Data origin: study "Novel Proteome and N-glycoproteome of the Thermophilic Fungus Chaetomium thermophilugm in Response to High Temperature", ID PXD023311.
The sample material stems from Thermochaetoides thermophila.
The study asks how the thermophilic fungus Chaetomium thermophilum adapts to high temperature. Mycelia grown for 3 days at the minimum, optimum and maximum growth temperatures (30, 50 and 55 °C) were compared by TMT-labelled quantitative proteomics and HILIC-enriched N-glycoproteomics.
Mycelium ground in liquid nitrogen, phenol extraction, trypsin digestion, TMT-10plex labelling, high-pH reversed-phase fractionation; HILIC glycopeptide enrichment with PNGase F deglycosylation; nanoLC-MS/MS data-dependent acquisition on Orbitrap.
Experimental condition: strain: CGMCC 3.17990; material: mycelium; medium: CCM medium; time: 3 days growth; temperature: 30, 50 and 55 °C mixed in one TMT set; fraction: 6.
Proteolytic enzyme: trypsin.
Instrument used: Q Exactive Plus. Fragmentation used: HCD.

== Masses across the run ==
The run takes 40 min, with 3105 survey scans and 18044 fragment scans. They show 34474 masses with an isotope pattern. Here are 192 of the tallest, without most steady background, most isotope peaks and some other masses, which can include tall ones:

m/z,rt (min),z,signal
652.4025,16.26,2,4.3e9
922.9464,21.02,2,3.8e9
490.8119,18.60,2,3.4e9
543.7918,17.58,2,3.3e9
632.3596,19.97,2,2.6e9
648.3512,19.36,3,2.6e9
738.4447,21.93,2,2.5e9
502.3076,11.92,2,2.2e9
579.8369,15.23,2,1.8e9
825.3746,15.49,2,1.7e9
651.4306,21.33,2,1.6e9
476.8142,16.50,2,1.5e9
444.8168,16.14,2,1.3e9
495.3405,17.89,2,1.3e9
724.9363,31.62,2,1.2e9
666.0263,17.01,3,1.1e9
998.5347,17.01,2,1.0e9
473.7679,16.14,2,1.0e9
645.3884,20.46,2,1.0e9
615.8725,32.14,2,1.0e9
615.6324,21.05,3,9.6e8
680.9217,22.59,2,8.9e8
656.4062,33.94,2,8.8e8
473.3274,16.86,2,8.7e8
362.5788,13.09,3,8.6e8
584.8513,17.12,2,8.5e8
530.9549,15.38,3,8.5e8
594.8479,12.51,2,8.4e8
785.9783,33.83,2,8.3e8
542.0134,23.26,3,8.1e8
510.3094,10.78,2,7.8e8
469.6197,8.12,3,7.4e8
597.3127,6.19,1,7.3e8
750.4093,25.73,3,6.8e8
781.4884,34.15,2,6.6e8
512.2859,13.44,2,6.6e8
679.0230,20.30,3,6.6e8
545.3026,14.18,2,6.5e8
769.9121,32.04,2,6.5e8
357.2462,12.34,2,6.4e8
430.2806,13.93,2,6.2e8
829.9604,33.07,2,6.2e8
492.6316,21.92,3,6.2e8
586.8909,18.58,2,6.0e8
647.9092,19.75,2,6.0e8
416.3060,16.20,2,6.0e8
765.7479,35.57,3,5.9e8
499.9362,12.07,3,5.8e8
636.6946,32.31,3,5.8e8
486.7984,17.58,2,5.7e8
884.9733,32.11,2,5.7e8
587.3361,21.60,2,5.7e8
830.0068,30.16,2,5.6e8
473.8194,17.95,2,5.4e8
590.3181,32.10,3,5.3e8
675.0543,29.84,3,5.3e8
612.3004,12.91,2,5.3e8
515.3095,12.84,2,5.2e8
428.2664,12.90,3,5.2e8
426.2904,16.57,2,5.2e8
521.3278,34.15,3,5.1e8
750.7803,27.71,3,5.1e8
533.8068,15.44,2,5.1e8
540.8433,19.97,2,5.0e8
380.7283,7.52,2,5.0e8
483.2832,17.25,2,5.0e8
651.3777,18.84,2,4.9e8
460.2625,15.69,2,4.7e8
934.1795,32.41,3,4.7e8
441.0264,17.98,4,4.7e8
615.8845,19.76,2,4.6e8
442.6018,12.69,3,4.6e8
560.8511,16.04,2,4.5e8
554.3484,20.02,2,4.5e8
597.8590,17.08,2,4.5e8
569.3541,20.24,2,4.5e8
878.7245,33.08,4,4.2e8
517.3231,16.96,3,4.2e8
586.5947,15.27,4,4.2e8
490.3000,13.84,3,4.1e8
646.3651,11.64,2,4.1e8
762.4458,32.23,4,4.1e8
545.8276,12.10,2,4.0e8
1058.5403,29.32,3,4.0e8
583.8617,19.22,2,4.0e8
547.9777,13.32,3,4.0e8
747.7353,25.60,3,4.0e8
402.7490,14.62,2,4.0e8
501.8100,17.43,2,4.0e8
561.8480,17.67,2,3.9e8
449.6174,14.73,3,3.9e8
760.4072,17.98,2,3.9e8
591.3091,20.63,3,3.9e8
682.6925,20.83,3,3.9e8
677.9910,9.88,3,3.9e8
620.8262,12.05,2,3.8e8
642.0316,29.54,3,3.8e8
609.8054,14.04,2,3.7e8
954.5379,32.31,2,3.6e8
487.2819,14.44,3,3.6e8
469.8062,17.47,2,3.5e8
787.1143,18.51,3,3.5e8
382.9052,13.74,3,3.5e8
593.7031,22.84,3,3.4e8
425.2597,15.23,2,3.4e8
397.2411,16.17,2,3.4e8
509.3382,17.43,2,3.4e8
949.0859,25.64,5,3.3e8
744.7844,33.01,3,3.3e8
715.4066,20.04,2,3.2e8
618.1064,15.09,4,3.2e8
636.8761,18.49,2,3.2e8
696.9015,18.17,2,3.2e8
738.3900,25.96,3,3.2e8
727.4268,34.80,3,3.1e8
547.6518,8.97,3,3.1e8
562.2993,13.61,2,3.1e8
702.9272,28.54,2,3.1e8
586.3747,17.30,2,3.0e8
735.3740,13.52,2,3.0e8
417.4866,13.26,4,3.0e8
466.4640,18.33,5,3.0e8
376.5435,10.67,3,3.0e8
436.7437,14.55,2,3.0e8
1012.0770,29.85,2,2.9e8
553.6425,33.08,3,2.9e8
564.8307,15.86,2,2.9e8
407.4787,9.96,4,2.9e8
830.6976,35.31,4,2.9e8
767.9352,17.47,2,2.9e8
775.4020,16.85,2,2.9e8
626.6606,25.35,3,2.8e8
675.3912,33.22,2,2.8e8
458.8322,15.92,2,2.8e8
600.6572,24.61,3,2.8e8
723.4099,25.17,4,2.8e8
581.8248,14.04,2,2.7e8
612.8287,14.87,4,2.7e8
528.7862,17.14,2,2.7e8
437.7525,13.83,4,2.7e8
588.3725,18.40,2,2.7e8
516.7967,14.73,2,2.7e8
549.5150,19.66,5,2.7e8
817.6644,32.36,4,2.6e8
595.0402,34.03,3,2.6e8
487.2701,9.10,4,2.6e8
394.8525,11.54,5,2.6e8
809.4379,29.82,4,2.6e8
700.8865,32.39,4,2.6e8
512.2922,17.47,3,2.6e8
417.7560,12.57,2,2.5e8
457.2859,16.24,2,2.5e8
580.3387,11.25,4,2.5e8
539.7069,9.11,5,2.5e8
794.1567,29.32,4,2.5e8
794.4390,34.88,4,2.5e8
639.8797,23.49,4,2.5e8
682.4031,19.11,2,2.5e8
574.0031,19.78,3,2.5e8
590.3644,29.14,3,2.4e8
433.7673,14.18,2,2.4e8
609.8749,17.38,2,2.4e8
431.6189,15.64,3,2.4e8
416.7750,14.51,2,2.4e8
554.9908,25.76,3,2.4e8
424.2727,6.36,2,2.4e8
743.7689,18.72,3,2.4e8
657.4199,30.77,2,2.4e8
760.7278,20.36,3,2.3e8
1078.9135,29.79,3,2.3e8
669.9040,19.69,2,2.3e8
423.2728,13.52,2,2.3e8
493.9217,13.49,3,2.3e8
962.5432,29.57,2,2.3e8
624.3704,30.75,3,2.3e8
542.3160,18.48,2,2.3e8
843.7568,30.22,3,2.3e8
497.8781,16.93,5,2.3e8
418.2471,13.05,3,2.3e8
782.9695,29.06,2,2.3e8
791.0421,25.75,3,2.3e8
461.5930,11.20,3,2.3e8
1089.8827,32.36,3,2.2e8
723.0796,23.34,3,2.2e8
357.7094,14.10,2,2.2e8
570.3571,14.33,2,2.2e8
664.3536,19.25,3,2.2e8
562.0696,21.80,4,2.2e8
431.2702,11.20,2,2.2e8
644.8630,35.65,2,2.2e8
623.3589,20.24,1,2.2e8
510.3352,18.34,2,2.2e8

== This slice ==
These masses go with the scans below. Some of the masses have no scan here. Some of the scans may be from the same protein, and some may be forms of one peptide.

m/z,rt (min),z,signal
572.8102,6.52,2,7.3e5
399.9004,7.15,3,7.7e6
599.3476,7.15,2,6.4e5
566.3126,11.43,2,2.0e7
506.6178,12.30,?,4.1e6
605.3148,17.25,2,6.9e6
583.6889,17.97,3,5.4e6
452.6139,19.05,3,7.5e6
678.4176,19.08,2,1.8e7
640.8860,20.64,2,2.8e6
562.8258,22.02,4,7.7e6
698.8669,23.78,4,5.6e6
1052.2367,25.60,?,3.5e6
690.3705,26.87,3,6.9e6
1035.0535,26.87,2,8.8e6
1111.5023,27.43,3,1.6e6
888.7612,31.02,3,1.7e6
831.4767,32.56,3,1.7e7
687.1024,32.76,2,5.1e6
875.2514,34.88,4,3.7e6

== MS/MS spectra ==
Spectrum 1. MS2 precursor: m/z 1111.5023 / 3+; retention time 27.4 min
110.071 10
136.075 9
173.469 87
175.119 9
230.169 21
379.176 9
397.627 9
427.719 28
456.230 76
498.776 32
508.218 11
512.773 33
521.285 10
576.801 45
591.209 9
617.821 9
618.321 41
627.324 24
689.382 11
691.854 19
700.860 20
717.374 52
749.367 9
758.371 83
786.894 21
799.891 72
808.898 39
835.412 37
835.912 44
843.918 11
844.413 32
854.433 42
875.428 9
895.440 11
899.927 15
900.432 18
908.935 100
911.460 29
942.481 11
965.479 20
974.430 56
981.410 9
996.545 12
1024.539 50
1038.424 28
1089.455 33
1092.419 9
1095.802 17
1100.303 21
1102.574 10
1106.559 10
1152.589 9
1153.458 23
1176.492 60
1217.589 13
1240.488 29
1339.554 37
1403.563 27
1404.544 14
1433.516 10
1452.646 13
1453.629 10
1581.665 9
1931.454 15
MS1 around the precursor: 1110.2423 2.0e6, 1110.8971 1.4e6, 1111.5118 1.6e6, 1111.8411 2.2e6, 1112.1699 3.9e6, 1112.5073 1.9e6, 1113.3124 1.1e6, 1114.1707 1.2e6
First choice: (tmt)-TAWEHGIQTFDTAEIYSN(deam)GAC(cam)EIEM(ox)GR
Confidence: high
Peak annotations:
y1+	175.119
y3+	379.176
y4+	508.218
y8+	981.410
y9+	1038.424
y10+	1153.458
y11+	1240.488
y12+	1403.563
b4+	717.374
b5+	854.433
b5++	427.719
b6+	911.460
b6++	456.230
b7+	1024.539
b7++	512.773
b8+	1152.589
b8++	576.801
b9++	627.324
b10++	700.860
b11++	758.371
b12++	808.898
b13++	844.413
b14++	908.935
b15++	965.479
y9-CH4SO+	974.430
y10-CH4SO+	1089.455
y11-CH4SO+	1176.492
y12-CH4SO+	1339.554
y13-CH4SO+	1452.646
b9-H2O++	618.321
b10-H2O++	691.854
b11-H2O++	749.367
b12-H2O++	799.891
b13-H2O++	835.412
b14-H2O++	899.927
a4+	689.382
a7+	996.545
imm. H	110.071
imm. Y	136.075
tag ion	230.169
b13-H2O++ M+1	835.912
b14-H2O++ M+1	900.432

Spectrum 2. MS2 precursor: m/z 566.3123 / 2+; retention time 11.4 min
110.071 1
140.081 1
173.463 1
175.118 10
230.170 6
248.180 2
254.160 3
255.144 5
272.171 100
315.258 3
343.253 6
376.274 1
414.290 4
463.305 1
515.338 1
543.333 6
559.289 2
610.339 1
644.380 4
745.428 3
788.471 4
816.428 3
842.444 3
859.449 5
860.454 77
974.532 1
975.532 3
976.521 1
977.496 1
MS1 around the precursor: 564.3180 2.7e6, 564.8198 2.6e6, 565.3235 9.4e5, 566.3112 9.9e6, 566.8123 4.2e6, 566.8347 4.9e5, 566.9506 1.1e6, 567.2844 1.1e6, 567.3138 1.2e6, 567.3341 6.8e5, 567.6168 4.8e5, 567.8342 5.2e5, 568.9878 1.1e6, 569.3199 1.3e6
First choice: (tmt)-LAETTDPR
Confidence: very high
Peak annotations:
y1+	175.118
y2+	272.171
b1+	343.253
b2+	414.290
b3+	543.333
b4+	644.380
b5+	745.428
b6+	860.454
y2-H2O+	254.160
y2-NH3+	255.144
b6-H2O+	842.444
a1+	315.258
a3+	515.338
tag ion	230.170

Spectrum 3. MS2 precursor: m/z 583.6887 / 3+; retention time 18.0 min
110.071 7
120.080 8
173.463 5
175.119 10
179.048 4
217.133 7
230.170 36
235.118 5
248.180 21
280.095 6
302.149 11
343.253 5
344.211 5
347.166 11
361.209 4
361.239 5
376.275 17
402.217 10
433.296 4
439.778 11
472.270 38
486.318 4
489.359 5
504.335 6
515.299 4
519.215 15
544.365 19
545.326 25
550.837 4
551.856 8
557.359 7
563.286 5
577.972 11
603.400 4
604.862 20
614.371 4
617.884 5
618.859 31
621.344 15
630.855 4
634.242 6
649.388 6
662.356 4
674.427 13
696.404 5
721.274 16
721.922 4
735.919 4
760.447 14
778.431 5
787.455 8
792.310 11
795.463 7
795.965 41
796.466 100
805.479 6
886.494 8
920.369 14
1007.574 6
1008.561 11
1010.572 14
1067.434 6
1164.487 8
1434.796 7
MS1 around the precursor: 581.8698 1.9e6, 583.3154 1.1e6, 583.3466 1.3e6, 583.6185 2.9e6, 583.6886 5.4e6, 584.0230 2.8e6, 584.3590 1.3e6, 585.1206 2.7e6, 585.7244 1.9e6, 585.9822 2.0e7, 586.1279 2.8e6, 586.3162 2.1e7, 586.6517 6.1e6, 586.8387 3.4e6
First choice: (tmt)-GDIVK(tmt)EC(cam)LK(tmt)
Confidence: high
Peak annotations:
y1+	376.275
y2+	489.359
y3+	649.388
y4+	778.431
y6++	617.884
y7++	674.427
b2+	402.217
b3+	515.299
b4+	614.371
b5++	486.318
b6++	550.837
b7++	630.855
tag ion	230.170

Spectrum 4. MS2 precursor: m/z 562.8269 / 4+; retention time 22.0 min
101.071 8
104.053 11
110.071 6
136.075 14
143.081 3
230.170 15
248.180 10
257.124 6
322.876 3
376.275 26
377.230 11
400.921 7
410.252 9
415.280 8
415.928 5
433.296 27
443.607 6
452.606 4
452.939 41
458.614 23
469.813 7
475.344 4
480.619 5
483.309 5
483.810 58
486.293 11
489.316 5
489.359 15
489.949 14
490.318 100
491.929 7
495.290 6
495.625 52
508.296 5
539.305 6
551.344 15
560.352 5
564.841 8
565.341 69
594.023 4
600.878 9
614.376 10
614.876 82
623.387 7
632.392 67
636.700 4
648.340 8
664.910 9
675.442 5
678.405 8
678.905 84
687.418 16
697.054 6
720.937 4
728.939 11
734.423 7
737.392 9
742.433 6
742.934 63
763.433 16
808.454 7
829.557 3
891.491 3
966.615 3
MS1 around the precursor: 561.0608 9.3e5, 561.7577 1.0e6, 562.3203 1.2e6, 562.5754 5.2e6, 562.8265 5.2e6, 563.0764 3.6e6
First choice: (tmt)-K(tmt)LEHYVQQMAAGGK(tmt) as its M+1 isotope
Confidence: very high
Peak annotations:
y1+	376.275
y2+	433.296
y3+	490.318
y5+	632.392
y6+	763.433
y7+	891.491
b3+	829.557
b3++	415.280
b4+	966.615
b4++	483.810
b4+++	322.876
b5++	565.341
b5+++	377.230
b6++	614.876
b6+++	410.252
b7++	678.905
b7+++	452.939
b8++	742.934
b8+++	495.625
b9++	808.454
b9+++	539.305
b8-NH3++	734.423
internal AA	143.081
internal QQ	257.124
imm. Q	101.071
imm. M	104.053
imm. H	110.071
imm. Y	136.075
tag ion	230.170

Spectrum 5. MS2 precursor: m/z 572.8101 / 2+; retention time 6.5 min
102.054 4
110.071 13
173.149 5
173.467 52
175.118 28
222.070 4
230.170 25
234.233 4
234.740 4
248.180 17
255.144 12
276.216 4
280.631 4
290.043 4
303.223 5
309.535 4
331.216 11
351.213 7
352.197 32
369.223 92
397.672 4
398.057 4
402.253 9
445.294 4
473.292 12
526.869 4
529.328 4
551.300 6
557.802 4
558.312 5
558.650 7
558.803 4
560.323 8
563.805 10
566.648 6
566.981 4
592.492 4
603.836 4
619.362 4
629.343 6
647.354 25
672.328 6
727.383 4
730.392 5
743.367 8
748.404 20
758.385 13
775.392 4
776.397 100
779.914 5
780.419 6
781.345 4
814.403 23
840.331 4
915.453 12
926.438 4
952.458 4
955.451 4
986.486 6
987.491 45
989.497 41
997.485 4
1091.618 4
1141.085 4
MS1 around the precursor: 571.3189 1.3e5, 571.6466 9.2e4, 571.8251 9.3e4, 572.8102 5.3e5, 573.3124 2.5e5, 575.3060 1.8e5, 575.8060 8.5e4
First choice: (tmt)-TAASSEPPR
Confidence: very high
Peak annotations:
y1+	175.118
y3+	369.223
y6+	672.328
y7+	743.367
y8+	814.403
b1+	331.216
b2+	402.253
b3+	473.292
b4+	560.323
b5+	647.354
b6+	776.397
y2-NH3+	255.144
y3-H2O+	351.213
y3-NH3+	352.197
b5-H2O+	629.343
b6-H2O+	758.385
a1+	303.223
a3+	445.294
a5+	619.362
a6+	748.404
precursor-H2O++	563.805
imm. E	102.054
tag ion	230.170

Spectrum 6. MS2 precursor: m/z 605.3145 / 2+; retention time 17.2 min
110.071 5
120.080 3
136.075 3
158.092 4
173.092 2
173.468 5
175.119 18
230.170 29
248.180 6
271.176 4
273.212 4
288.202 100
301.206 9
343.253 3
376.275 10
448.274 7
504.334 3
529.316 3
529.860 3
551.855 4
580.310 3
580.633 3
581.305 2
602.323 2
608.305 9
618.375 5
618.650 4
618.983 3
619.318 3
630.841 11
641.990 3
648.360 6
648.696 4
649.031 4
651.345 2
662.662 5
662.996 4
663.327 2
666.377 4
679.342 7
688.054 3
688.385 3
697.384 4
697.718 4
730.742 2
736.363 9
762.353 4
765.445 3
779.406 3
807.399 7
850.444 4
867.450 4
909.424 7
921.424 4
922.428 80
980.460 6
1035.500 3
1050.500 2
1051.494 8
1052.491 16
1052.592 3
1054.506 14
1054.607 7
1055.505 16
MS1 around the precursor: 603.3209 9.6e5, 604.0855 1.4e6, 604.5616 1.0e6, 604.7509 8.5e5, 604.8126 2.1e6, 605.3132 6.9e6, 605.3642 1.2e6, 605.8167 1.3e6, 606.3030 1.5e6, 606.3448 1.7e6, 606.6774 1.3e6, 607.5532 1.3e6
First choice: (tmt)-AFC(cam)AGADLR
Confidence: very high
Peak annotations:
y1+	175.119
y2+	288.202
y6+	602.323
y7+	762.353
y8+	909.424
b1+	301.206
b2+	448.274
b3+	608.305
b4+	679.342
b5+	736.363
b6+	807.399
b7+	922.428
y1-NH3+	158.092
y2-NH3+	271.176
a1+	273.212
a3+	580.310
a4+	651.345
a6+	779.406
imm. F	120.080
tag ion	230.170

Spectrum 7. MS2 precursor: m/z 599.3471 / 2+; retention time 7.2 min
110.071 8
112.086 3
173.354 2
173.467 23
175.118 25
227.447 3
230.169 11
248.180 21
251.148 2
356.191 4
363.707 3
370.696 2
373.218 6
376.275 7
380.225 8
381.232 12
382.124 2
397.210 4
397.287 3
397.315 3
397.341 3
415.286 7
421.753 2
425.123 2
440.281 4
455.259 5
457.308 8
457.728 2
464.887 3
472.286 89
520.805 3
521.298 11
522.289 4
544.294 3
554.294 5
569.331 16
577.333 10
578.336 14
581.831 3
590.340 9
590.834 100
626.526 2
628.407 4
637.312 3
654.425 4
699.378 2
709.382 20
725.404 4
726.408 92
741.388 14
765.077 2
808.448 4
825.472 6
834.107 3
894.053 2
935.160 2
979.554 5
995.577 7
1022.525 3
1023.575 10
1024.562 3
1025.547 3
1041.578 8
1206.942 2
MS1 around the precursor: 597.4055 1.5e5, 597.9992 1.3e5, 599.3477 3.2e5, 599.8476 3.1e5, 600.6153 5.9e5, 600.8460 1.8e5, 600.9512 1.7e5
First choice: (tmt)-ARPGDVPTR
Confidence: high
Peak annotations:
y1+	175.118
y3+	373.218
y4+	472.286
y7+	741.388
b2+	457.308
b5+	726.408
b5++	363.707
b6+	825.472
b8+	1023.575
y3-NH3+	356.191
y4-NH3+	455.259
b2-NH3+	440.281
b5-NH3+	709.382
b6-NH3+	808.448
a8+	995.577
precursor-H2O++	590.340
precursor-NH3++	590.834
imm. R-NH3	112.086
tag ion	230.169

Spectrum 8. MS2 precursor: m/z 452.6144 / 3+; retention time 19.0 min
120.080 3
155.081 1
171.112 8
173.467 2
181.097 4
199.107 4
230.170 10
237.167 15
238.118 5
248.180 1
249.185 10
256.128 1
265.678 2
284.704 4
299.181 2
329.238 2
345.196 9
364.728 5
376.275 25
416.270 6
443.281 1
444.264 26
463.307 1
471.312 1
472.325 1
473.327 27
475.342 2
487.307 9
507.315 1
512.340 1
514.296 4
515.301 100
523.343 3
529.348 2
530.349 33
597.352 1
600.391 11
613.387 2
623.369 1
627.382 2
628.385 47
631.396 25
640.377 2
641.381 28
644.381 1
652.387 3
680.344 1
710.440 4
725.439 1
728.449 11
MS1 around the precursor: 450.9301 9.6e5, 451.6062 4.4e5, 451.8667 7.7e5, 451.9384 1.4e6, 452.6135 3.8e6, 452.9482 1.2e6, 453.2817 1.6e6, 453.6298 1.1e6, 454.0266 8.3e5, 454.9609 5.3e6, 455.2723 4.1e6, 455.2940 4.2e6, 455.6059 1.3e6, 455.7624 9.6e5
First choice: (tmt)-DVAIPTGPK(tmt)
Confidence: very high
Peak annotations:
y1+	376.275
y2+	473.327
y2++	237.167
y3+	530.349
y3++	265.678
y4+	631.396
y5+	728.449
y5++	364.728
b1+	345.196
b2+	444.264
b3+	515.301
b4+	628.385
b5+	725.439
y3-H2O+	512.340
y4-H2O+	613.387
y5-H2O+	710.440
a2+	416.270
a3+	487.307
a4+	600.391
internal GP	155.081
internal VA	171.112
internal PT-H2O	181.097
internal PT	199.107
internal PTG-H2O	238.118
internal PTG	256.128
tag ion	230.170

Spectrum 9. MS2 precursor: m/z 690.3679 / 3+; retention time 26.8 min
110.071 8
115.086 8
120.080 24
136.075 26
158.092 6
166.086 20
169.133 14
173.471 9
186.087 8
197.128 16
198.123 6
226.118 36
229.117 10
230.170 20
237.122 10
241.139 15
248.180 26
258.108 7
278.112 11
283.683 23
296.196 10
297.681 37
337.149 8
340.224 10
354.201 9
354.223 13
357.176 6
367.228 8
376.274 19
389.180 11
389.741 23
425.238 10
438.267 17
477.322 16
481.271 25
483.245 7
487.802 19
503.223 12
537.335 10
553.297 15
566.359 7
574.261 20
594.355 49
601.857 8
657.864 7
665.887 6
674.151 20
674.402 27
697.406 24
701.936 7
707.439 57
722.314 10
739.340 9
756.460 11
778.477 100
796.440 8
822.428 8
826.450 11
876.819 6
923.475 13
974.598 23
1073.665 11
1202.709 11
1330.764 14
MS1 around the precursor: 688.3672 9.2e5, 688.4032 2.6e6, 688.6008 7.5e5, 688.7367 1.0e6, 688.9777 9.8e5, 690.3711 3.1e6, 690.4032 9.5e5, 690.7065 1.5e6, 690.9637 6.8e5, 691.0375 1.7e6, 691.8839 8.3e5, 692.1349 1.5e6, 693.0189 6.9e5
First choice: (tmt)-HNLIAPVVEQPQYNAF
Confidence: very high
Peak annotations:
y1+	166.086
y2+	237.122
y6+	739.340
b1+	367.228
b2+	481.271
b2++	241.139
b3+	594.355
b3++	297.681
b4+	707.439
b4++	354.223
b5+	778.477
b5++	389.741
b6++	438.267
b7+	974.598
b7++	487.802
b8+	1073.665
b8++	537.335
b9+	1202.709
b9++	601.857
b10+	1330.764
b10++	665.887
y6-NH3+	722.314
a3+	566.359
internal NA-CO	158.092
internal PV-CO	169.133
internal NA	186.087
internal PV	197.128
internal QP-CO	198.123
internal QP	226.118
internal VE	229.117
internal EQ	258.108
internal YN	278.112
internal PVV	296.196
internal VEQ	357.176
internal PQY	389.180
internal PVVE	425.238
internal PQYN	503.223
internal PVVEQ	553.297
internal PQYNA	574.261
imm. H	110.071
imm. F	120.080
imm. Y	136.075
tag ion	230.170

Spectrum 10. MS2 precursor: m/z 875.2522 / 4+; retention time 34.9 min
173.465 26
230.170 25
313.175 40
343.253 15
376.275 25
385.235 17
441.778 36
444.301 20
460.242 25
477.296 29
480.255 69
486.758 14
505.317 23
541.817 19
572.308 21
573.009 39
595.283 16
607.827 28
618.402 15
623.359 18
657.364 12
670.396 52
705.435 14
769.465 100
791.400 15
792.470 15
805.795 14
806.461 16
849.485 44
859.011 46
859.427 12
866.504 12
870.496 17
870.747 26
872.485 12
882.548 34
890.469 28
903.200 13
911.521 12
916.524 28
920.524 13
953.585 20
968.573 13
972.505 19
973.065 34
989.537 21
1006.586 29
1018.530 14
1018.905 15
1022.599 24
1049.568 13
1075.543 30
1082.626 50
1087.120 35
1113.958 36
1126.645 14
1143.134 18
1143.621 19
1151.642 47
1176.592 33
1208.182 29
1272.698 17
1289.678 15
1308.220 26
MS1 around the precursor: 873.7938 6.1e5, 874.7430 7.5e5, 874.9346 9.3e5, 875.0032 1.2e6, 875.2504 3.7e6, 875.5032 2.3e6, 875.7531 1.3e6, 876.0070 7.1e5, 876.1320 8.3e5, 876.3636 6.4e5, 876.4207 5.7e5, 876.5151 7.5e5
First choice: (tmt)-LTPEVLAEIEEVLDNK(tmt)PK(tmt)PVN(deam)TFGR as its M+1 isotope
Confidence: high
Peak annotations:
y4+	480.255
y5+	595.283
y7+	791.400
y9++	623.359
y11++	859.011
y11+++	573.009
y12++	916.524
y13++	973.065
y14++	1022.599
y15++	1087.120
y16++	1151.642
y17++	1208.182
y17+++	805.795
y18++	1272.698
y19++	1308.220
y19+++	872.485
b1+	343.253
b2+	444.301
b4+	670.396
b5+	769.465
b6+	882.548
b7+	953.585
b8+	1082.626
b16++	1126.645
b21+++	1006.586
y16-NH3++	1143.134
precursor-H2O++++	870.496
precursor-NH3++++	870.747
tag ion	230.170

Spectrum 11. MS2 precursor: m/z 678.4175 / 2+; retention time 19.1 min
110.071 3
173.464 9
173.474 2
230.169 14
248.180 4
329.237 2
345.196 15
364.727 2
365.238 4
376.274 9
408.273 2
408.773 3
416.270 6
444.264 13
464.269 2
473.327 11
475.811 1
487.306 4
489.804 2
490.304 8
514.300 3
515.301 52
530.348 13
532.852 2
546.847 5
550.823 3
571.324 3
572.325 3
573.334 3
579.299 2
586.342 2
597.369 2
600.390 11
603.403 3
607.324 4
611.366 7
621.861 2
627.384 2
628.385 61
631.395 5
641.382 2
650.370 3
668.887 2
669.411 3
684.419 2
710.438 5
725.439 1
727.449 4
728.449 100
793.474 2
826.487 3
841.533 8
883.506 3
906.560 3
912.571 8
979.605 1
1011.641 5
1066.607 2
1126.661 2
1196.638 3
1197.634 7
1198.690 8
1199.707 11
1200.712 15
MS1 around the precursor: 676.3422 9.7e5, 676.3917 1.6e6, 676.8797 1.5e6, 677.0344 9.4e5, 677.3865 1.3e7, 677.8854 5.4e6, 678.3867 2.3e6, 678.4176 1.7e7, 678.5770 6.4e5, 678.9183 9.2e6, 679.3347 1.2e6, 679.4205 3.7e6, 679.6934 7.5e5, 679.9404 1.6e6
Same neutral mass as scan 8, in a different charge state and at about the same time. The peaks in common include that scan's b4+, b5+, y1+, y2+, y3+, y4+, y5+ and y5++.
First choice: (tmt)-DVAIPTGPK(tmt)
Confidence: very high
Peak annotations:
y1+	376.274
y2+	473.327
y3+	530.348
y4+	631.395
y5+	728.449
y5++	364.727
y6+	841.533
y7+	912.571
y8+	1011.641
b1+	345.196
b2+	444.264
b3+	515.301
b4+	628.385
b5+	725.439
b6+	826.487
b7+	883.506
y5-H2O+	710.438
a2+	416.270
a3+	487.306
a4+	600.390
precursor-H2O++	669.411
tag ion	230.169

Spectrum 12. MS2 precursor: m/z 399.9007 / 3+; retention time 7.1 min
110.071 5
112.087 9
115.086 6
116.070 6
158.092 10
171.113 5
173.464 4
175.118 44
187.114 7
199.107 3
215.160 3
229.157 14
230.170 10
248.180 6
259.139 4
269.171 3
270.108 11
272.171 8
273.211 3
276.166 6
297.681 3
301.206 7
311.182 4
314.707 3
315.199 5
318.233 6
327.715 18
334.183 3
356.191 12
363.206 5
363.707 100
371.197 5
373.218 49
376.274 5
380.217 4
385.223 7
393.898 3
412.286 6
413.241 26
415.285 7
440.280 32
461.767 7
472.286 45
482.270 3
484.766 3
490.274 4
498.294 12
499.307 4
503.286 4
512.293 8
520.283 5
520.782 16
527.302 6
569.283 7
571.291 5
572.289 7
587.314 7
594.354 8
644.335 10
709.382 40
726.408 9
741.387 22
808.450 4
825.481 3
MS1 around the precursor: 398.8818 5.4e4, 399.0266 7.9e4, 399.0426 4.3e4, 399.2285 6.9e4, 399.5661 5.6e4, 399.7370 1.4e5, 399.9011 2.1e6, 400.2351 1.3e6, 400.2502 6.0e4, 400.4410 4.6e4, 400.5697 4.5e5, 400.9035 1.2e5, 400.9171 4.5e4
Same neutral mass as scan 7, at another charge and at about the same time. Shared peaks include that scan's b5+, b5++, b6+, y1+, y3+, y4+ and y7+.
First choice: (tmt)-ARPGDVPTR
Confidence: very high
Peak annotations:
y1+	175.118
y2+	276.166
y3+	373.218
y3++	187.114
y4+	472.286
y5+	587.314
y6+	644.335
y7+	741.387
y7++	371.197
b1+	301.206
b2++	229.157
b5+	726.408
b5++	363.707
b6+	825.481
b6++	413.241
b7++	461.767
b8++	512.293
y1-NH3+	158.092
y2-NH3+	259.139
y3-NH3+	356.191
b2-NH3+	440.280
b3-NH3++	269.171
b4-NH3+	594.354
b4-NH3++	297.681
b5-NH3+	709.382
b6-NH3+	808.450
b8-H2O++	503.286
a1+	273.211
precursor-H2O+++	393.898
internal PT-CO	171.113
internal PT	199.107
internal PGD	270.108
internal RPG	311.182
imm. R-NH3	112.087
tag ion	230.170

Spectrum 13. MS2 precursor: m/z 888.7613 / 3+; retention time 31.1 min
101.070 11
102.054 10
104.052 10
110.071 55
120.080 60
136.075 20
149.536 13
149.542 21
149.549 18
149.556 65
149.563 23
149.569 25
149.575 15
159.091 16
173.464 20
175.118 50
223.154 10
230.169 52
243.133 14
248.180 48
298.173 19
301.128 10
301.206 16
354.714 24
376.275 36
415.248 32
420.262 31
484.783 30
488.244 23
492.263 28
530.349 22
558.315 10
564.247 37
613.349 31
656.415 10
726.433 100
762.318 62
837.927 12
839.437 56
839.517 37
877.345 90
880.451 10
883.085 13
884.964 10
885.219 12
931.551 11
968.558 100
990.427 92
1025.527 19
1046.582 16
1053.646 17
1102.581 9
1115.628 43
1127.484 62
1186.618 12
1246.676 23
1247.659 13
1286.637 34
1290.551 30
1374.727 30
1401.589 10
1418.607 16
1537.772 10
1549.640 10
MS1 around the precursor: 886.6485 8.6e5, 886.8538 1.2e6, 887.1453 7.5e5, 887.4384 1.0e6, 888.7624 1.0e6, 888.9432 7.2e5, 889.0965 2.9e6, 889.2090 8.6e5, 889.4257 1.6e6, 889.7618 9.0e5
First choice: (tmt)-ANPTLLEFMQYHIDNC(cam)PTDR
Confidence: very high
Peak annotations:
y1+	175.118
y4+	488.244
y6+	762.318
y7+	877.345
y8+	990.427
y9+	1127.484
y9++	564.247
y10+	1290.551
y11+	1418.607
y12+	1549.640
b1+	301.206
b2+	415.248
b4+	613.349
b5+	726.433
b6+	839.517
b7+	968.558
b8+	1115.628
b9+	1246.676
b10+	1374.727
b12++	837.927
y11-NH3+	1401.589
precursor-NH3+++	883.085
internal LE	243.133
internal YH	301.128
imm. Q	101.070
imm. E	102.054
imm. M	104.052
imm. H	110.071
imm. F	120.080
imm. Y	136.075
tag ion	230.169

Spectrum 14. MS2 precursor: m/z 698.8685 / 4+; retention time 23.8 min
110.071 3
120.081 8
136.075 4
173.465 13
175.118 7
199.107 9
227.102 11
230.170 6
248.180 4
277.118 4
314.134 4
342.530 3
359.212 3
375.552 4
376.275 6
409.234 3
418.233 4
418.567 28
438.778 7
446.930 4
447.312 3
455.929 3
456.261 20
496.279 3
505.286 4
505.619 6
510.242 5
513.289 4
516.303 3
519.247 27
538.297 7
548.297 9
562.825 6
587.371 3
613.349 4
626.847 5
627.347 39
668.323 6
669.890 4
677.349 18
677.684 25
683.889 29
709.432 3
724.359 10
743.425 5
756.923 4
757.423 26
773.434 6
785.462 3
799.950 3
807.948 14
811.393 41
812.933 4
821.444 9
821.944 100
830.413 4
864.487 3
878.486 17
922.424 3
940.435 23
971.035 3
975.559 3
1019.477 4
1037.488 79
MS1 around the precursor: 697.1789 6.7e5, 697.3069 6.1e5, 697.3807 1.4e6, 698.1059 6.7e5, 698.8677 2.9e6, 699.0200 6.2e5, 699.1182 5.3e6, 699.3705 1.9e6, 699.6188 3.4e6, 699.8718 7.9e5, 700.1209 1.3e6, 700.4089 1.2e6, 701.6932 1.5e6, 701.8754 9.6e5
First choice: (tmt)-EHGDK(tmt)VEIFEIPESGEYTVR
Confidence: very high
Peak annotations:
y1+	175.118
y4+	538.297
y6+	724.359
y7+	811.393
y8+	940.435
y9+	1037.488
y9++	519.247
b1+	359.212
b4+	668.323
b5++	513.289
b5+++	342.530
b6++	562.825
b6+++	375.552
b7++	627.347
b7+++	418.567
b8++	683.889
b8+++	456.261
b9++	757.423
b9+++	505.286
b10++	821.944
b10+++	548.297
b11++	878.486
y8-H2O+	922.424
y9-H2O+	1019.477
y9-H2O++	510.242
b10-H2O++	812.933
internal PE-CO	199.107
internal PE	227.102
internal FE	277.118
internal PES	314.134
imm. H	110.071
imm. F	120.081
imm. Y	136.075
tag ion	230.170
b9+++ M+1	505.619

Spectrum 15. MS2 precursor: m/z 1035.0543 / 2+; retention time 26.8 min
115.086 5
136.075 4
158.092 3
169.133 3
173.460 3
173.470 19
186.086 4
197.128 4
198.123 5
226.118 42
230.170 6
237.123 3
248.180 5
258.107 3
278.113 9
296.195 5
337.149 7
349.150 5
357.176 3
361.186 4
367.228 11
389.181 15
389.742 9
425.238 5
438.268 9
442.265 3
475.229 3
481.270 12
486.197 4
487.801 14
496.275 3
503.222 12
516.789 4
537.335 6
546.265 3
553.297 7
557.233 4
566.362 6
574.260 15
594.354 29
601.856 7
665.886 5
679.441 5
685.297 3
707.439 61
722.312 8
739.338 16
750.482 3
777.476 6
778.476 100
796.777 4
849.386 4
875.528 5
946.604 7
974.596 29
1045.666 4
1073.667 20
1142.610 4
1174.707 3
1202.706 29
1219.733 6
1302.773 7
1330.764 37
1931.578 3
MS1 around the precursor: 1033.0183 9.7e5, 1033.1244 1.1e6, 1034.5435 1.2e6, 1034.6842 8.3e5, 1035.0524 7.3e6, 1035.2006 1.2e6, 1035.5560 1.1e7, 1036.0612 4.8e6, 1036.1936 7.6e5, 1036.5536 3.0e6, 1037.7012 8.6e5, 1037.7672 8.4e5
The same neutral mass as scan 9, in a different charge state and at about the same time. The peaks in common include scan 9's b8+, b8++, b9+, b9++, b10+, b10++, y2+ and y6+.
First choice: (tmt)-HNLIAPVVEQPQYNAF
Confidence: very high
Peak annotations:
y2+	237.123
y6+	739.338
b1+	367.228
b2+	481.270
b3+	594.354
b4+	707.439
b5+	778.476
b6+	875.528
b7+	974.596
b8+	1073.667
b8++	537.335
b9+	1202.706
b9++	601.856
b10+	1330.764
b10++	665.886
y6-NH3+	722.312
a3+	566.362
a4+	679.441
a5+	750.482
a7+	946.604
a8+	1045.666
a9+	1174.707
a10+	1302.773
internal NA-CO	158.092
internal PV-CO	169.133
internal NA	186.086
internal PV	197.128
internal QP-CO	198.123
internal QP	226.118
internal EQ	258.107
internal YN	278.113
internal PVV	296.195
internal YNA	349.150
internal VEQ	357.176
internal PQY	389.181
internal PVVE	425.238
internal PQYN	503.222
internal PVVEQ	553.297
internal PQYNA	574.260
imm. Y	136.075
tag ion	230.170

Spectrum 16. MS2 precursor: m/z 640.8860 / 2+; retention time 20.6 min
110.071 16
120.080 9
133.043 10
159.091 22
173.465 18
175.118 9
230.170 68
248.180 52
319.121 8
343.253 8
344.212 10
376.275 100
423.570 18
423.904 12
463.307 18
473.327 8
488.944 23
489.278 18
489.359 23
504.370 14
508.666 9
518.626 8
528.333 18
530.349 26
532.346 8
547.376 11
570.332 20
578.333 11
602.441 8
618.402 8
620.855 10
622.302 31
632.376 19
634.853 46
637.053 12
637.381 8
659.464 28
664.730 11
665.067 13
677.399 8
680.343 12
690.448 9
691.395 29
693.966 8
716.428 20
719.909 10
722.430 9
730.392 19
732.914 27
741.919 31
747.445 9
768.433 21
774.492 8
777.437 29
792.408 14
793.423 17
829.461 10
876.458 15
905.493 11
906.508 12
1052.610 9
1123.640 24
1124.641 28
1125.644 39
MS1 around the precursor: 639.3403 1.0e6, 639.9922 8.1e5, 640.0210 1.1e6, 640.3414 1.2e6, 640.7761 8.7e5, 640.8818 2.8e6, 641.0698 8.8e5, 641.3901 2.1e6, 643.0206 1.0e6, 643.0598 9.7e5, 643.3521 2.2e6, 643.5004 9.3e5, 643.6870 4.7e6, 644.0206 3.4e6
First choice: (tmt)-NYN(deam)GLIK(tmt)
Confidence: very high
Peak annotations:
y1+	376.275
y2+	489.359
y3+	602.441
y4+	659.464
y5+	774.492
b1+	344.212
b3+	622.302
b5+	792.408
b6+	905.493
precursor-NH3++	632.376
tag ion	230.170

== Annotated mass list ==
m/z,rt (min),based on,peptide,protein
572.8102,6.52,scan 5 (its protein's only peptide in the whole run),(tmt)-TAASSEPPR,Uncharacterized protein (G0SGQ2) (rests on one peptide)
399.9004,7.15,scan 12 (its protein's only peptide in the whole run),(tmt)-ARPGDVPTR,Uncharacterized protein (G0SDE4) (rests on one peptide)
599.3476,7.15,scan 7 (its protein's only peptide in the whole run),(tmt)-ARPGDVPTR,Uncharacterized protein (G0SDE4) (rests on one peptide)
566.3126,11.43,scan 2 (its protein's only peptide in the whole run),(tmt)-LAETTDPR,non-specific serine/threonine protein kinase (G0S6N1) (rests on one peptide)
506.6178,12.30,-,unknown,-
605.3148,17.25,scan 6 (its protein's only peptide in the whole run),(tmt)-AFC(cam)AGADLR,Enoyl-CoA hydratase-like protein (G0S6S3) (rests on one peptide)
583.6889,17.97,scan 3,(tmt)-GDIVK(tmt)EC(cam)LK(tmt),NADP-dependent oxidoreductase domain-containing protein (G0SI00)
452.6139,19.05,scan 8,(tmt)-DVAIPTGPK(tmt),Fatty acid synthase subunit alpha (G0S866)
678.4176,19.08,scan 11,(tmt)-DVAIPTGPK(tmt),Fatty acid synthase subunit alpha (G0S866)
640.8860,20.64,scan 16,(tmt)-NYN(deam)GLIK(tmt),Fatty acid synthase subunit alpha (G0S866)
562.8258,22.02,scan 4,(tmt)-K(tmt)LEHYVQQMAAGGK(tmt) as its M+1 isotope,Fatty acid synthase subunit alpha (G0S866)
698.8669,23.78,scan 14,(tmt)-EHGDK(tmt)VEIFEIPESGEYTVR,Fatty acid synthase subunit alpha (G0S866)
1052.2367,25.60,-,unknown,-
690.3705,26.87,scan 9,(tmt)-HNLIAPVVEQPQYNAF,NADP-dependent oxidoreductase domain-containing protein (G0SI00)
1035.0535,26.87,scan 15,(tmt)-HNLIAPVVEQPQYNAF,NADP-dependent oxidoreductase domain-containing protein (G0SI00)
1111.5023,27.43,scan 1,(tmt)-TAWEHGIQTFDTAEIYSN(deam)GAC(cam)EIEM(ox)GR,NADP-dependent oxidoreductase domain-containing protein (G0SI00)
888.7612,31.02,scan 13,(tmt)-ANPTLLEFMQYHIDNC(cam)PTDR,Fatty acid synthase subunit alpha (G0S866)
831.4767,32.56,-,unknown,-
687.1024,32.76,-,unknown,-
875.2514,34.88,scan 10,(tmt)-LTPEVLAEIEEVLDNK(tmt)PK(tmt)PVN(deam)TFGR as its M+1 isotope,NADP-dependent oxidoreductase domain-containing protein (G0SI00)

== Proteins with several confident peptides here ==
- Scans 1, 3, 9, 10 and 15: 4 peptides of NADP-dependent oxidoreductase domain-containing protein (CTHT_0073980, G0SI00, Chaetomium thermophilum). These scans cover residues 45-80, 187-202 and 327-351 of its 353 residues.
- Scans 4, 8, 11, 13, 14 and 16: 5 peptides of Fatty acid synthase subunit alpha (CTHT_0037740, G0S866, Chaetomium thermophilum). These scans cover residues 440-459, 489-497, 518-531, 1032-1038 and 1117-1136 of its 1865 residues.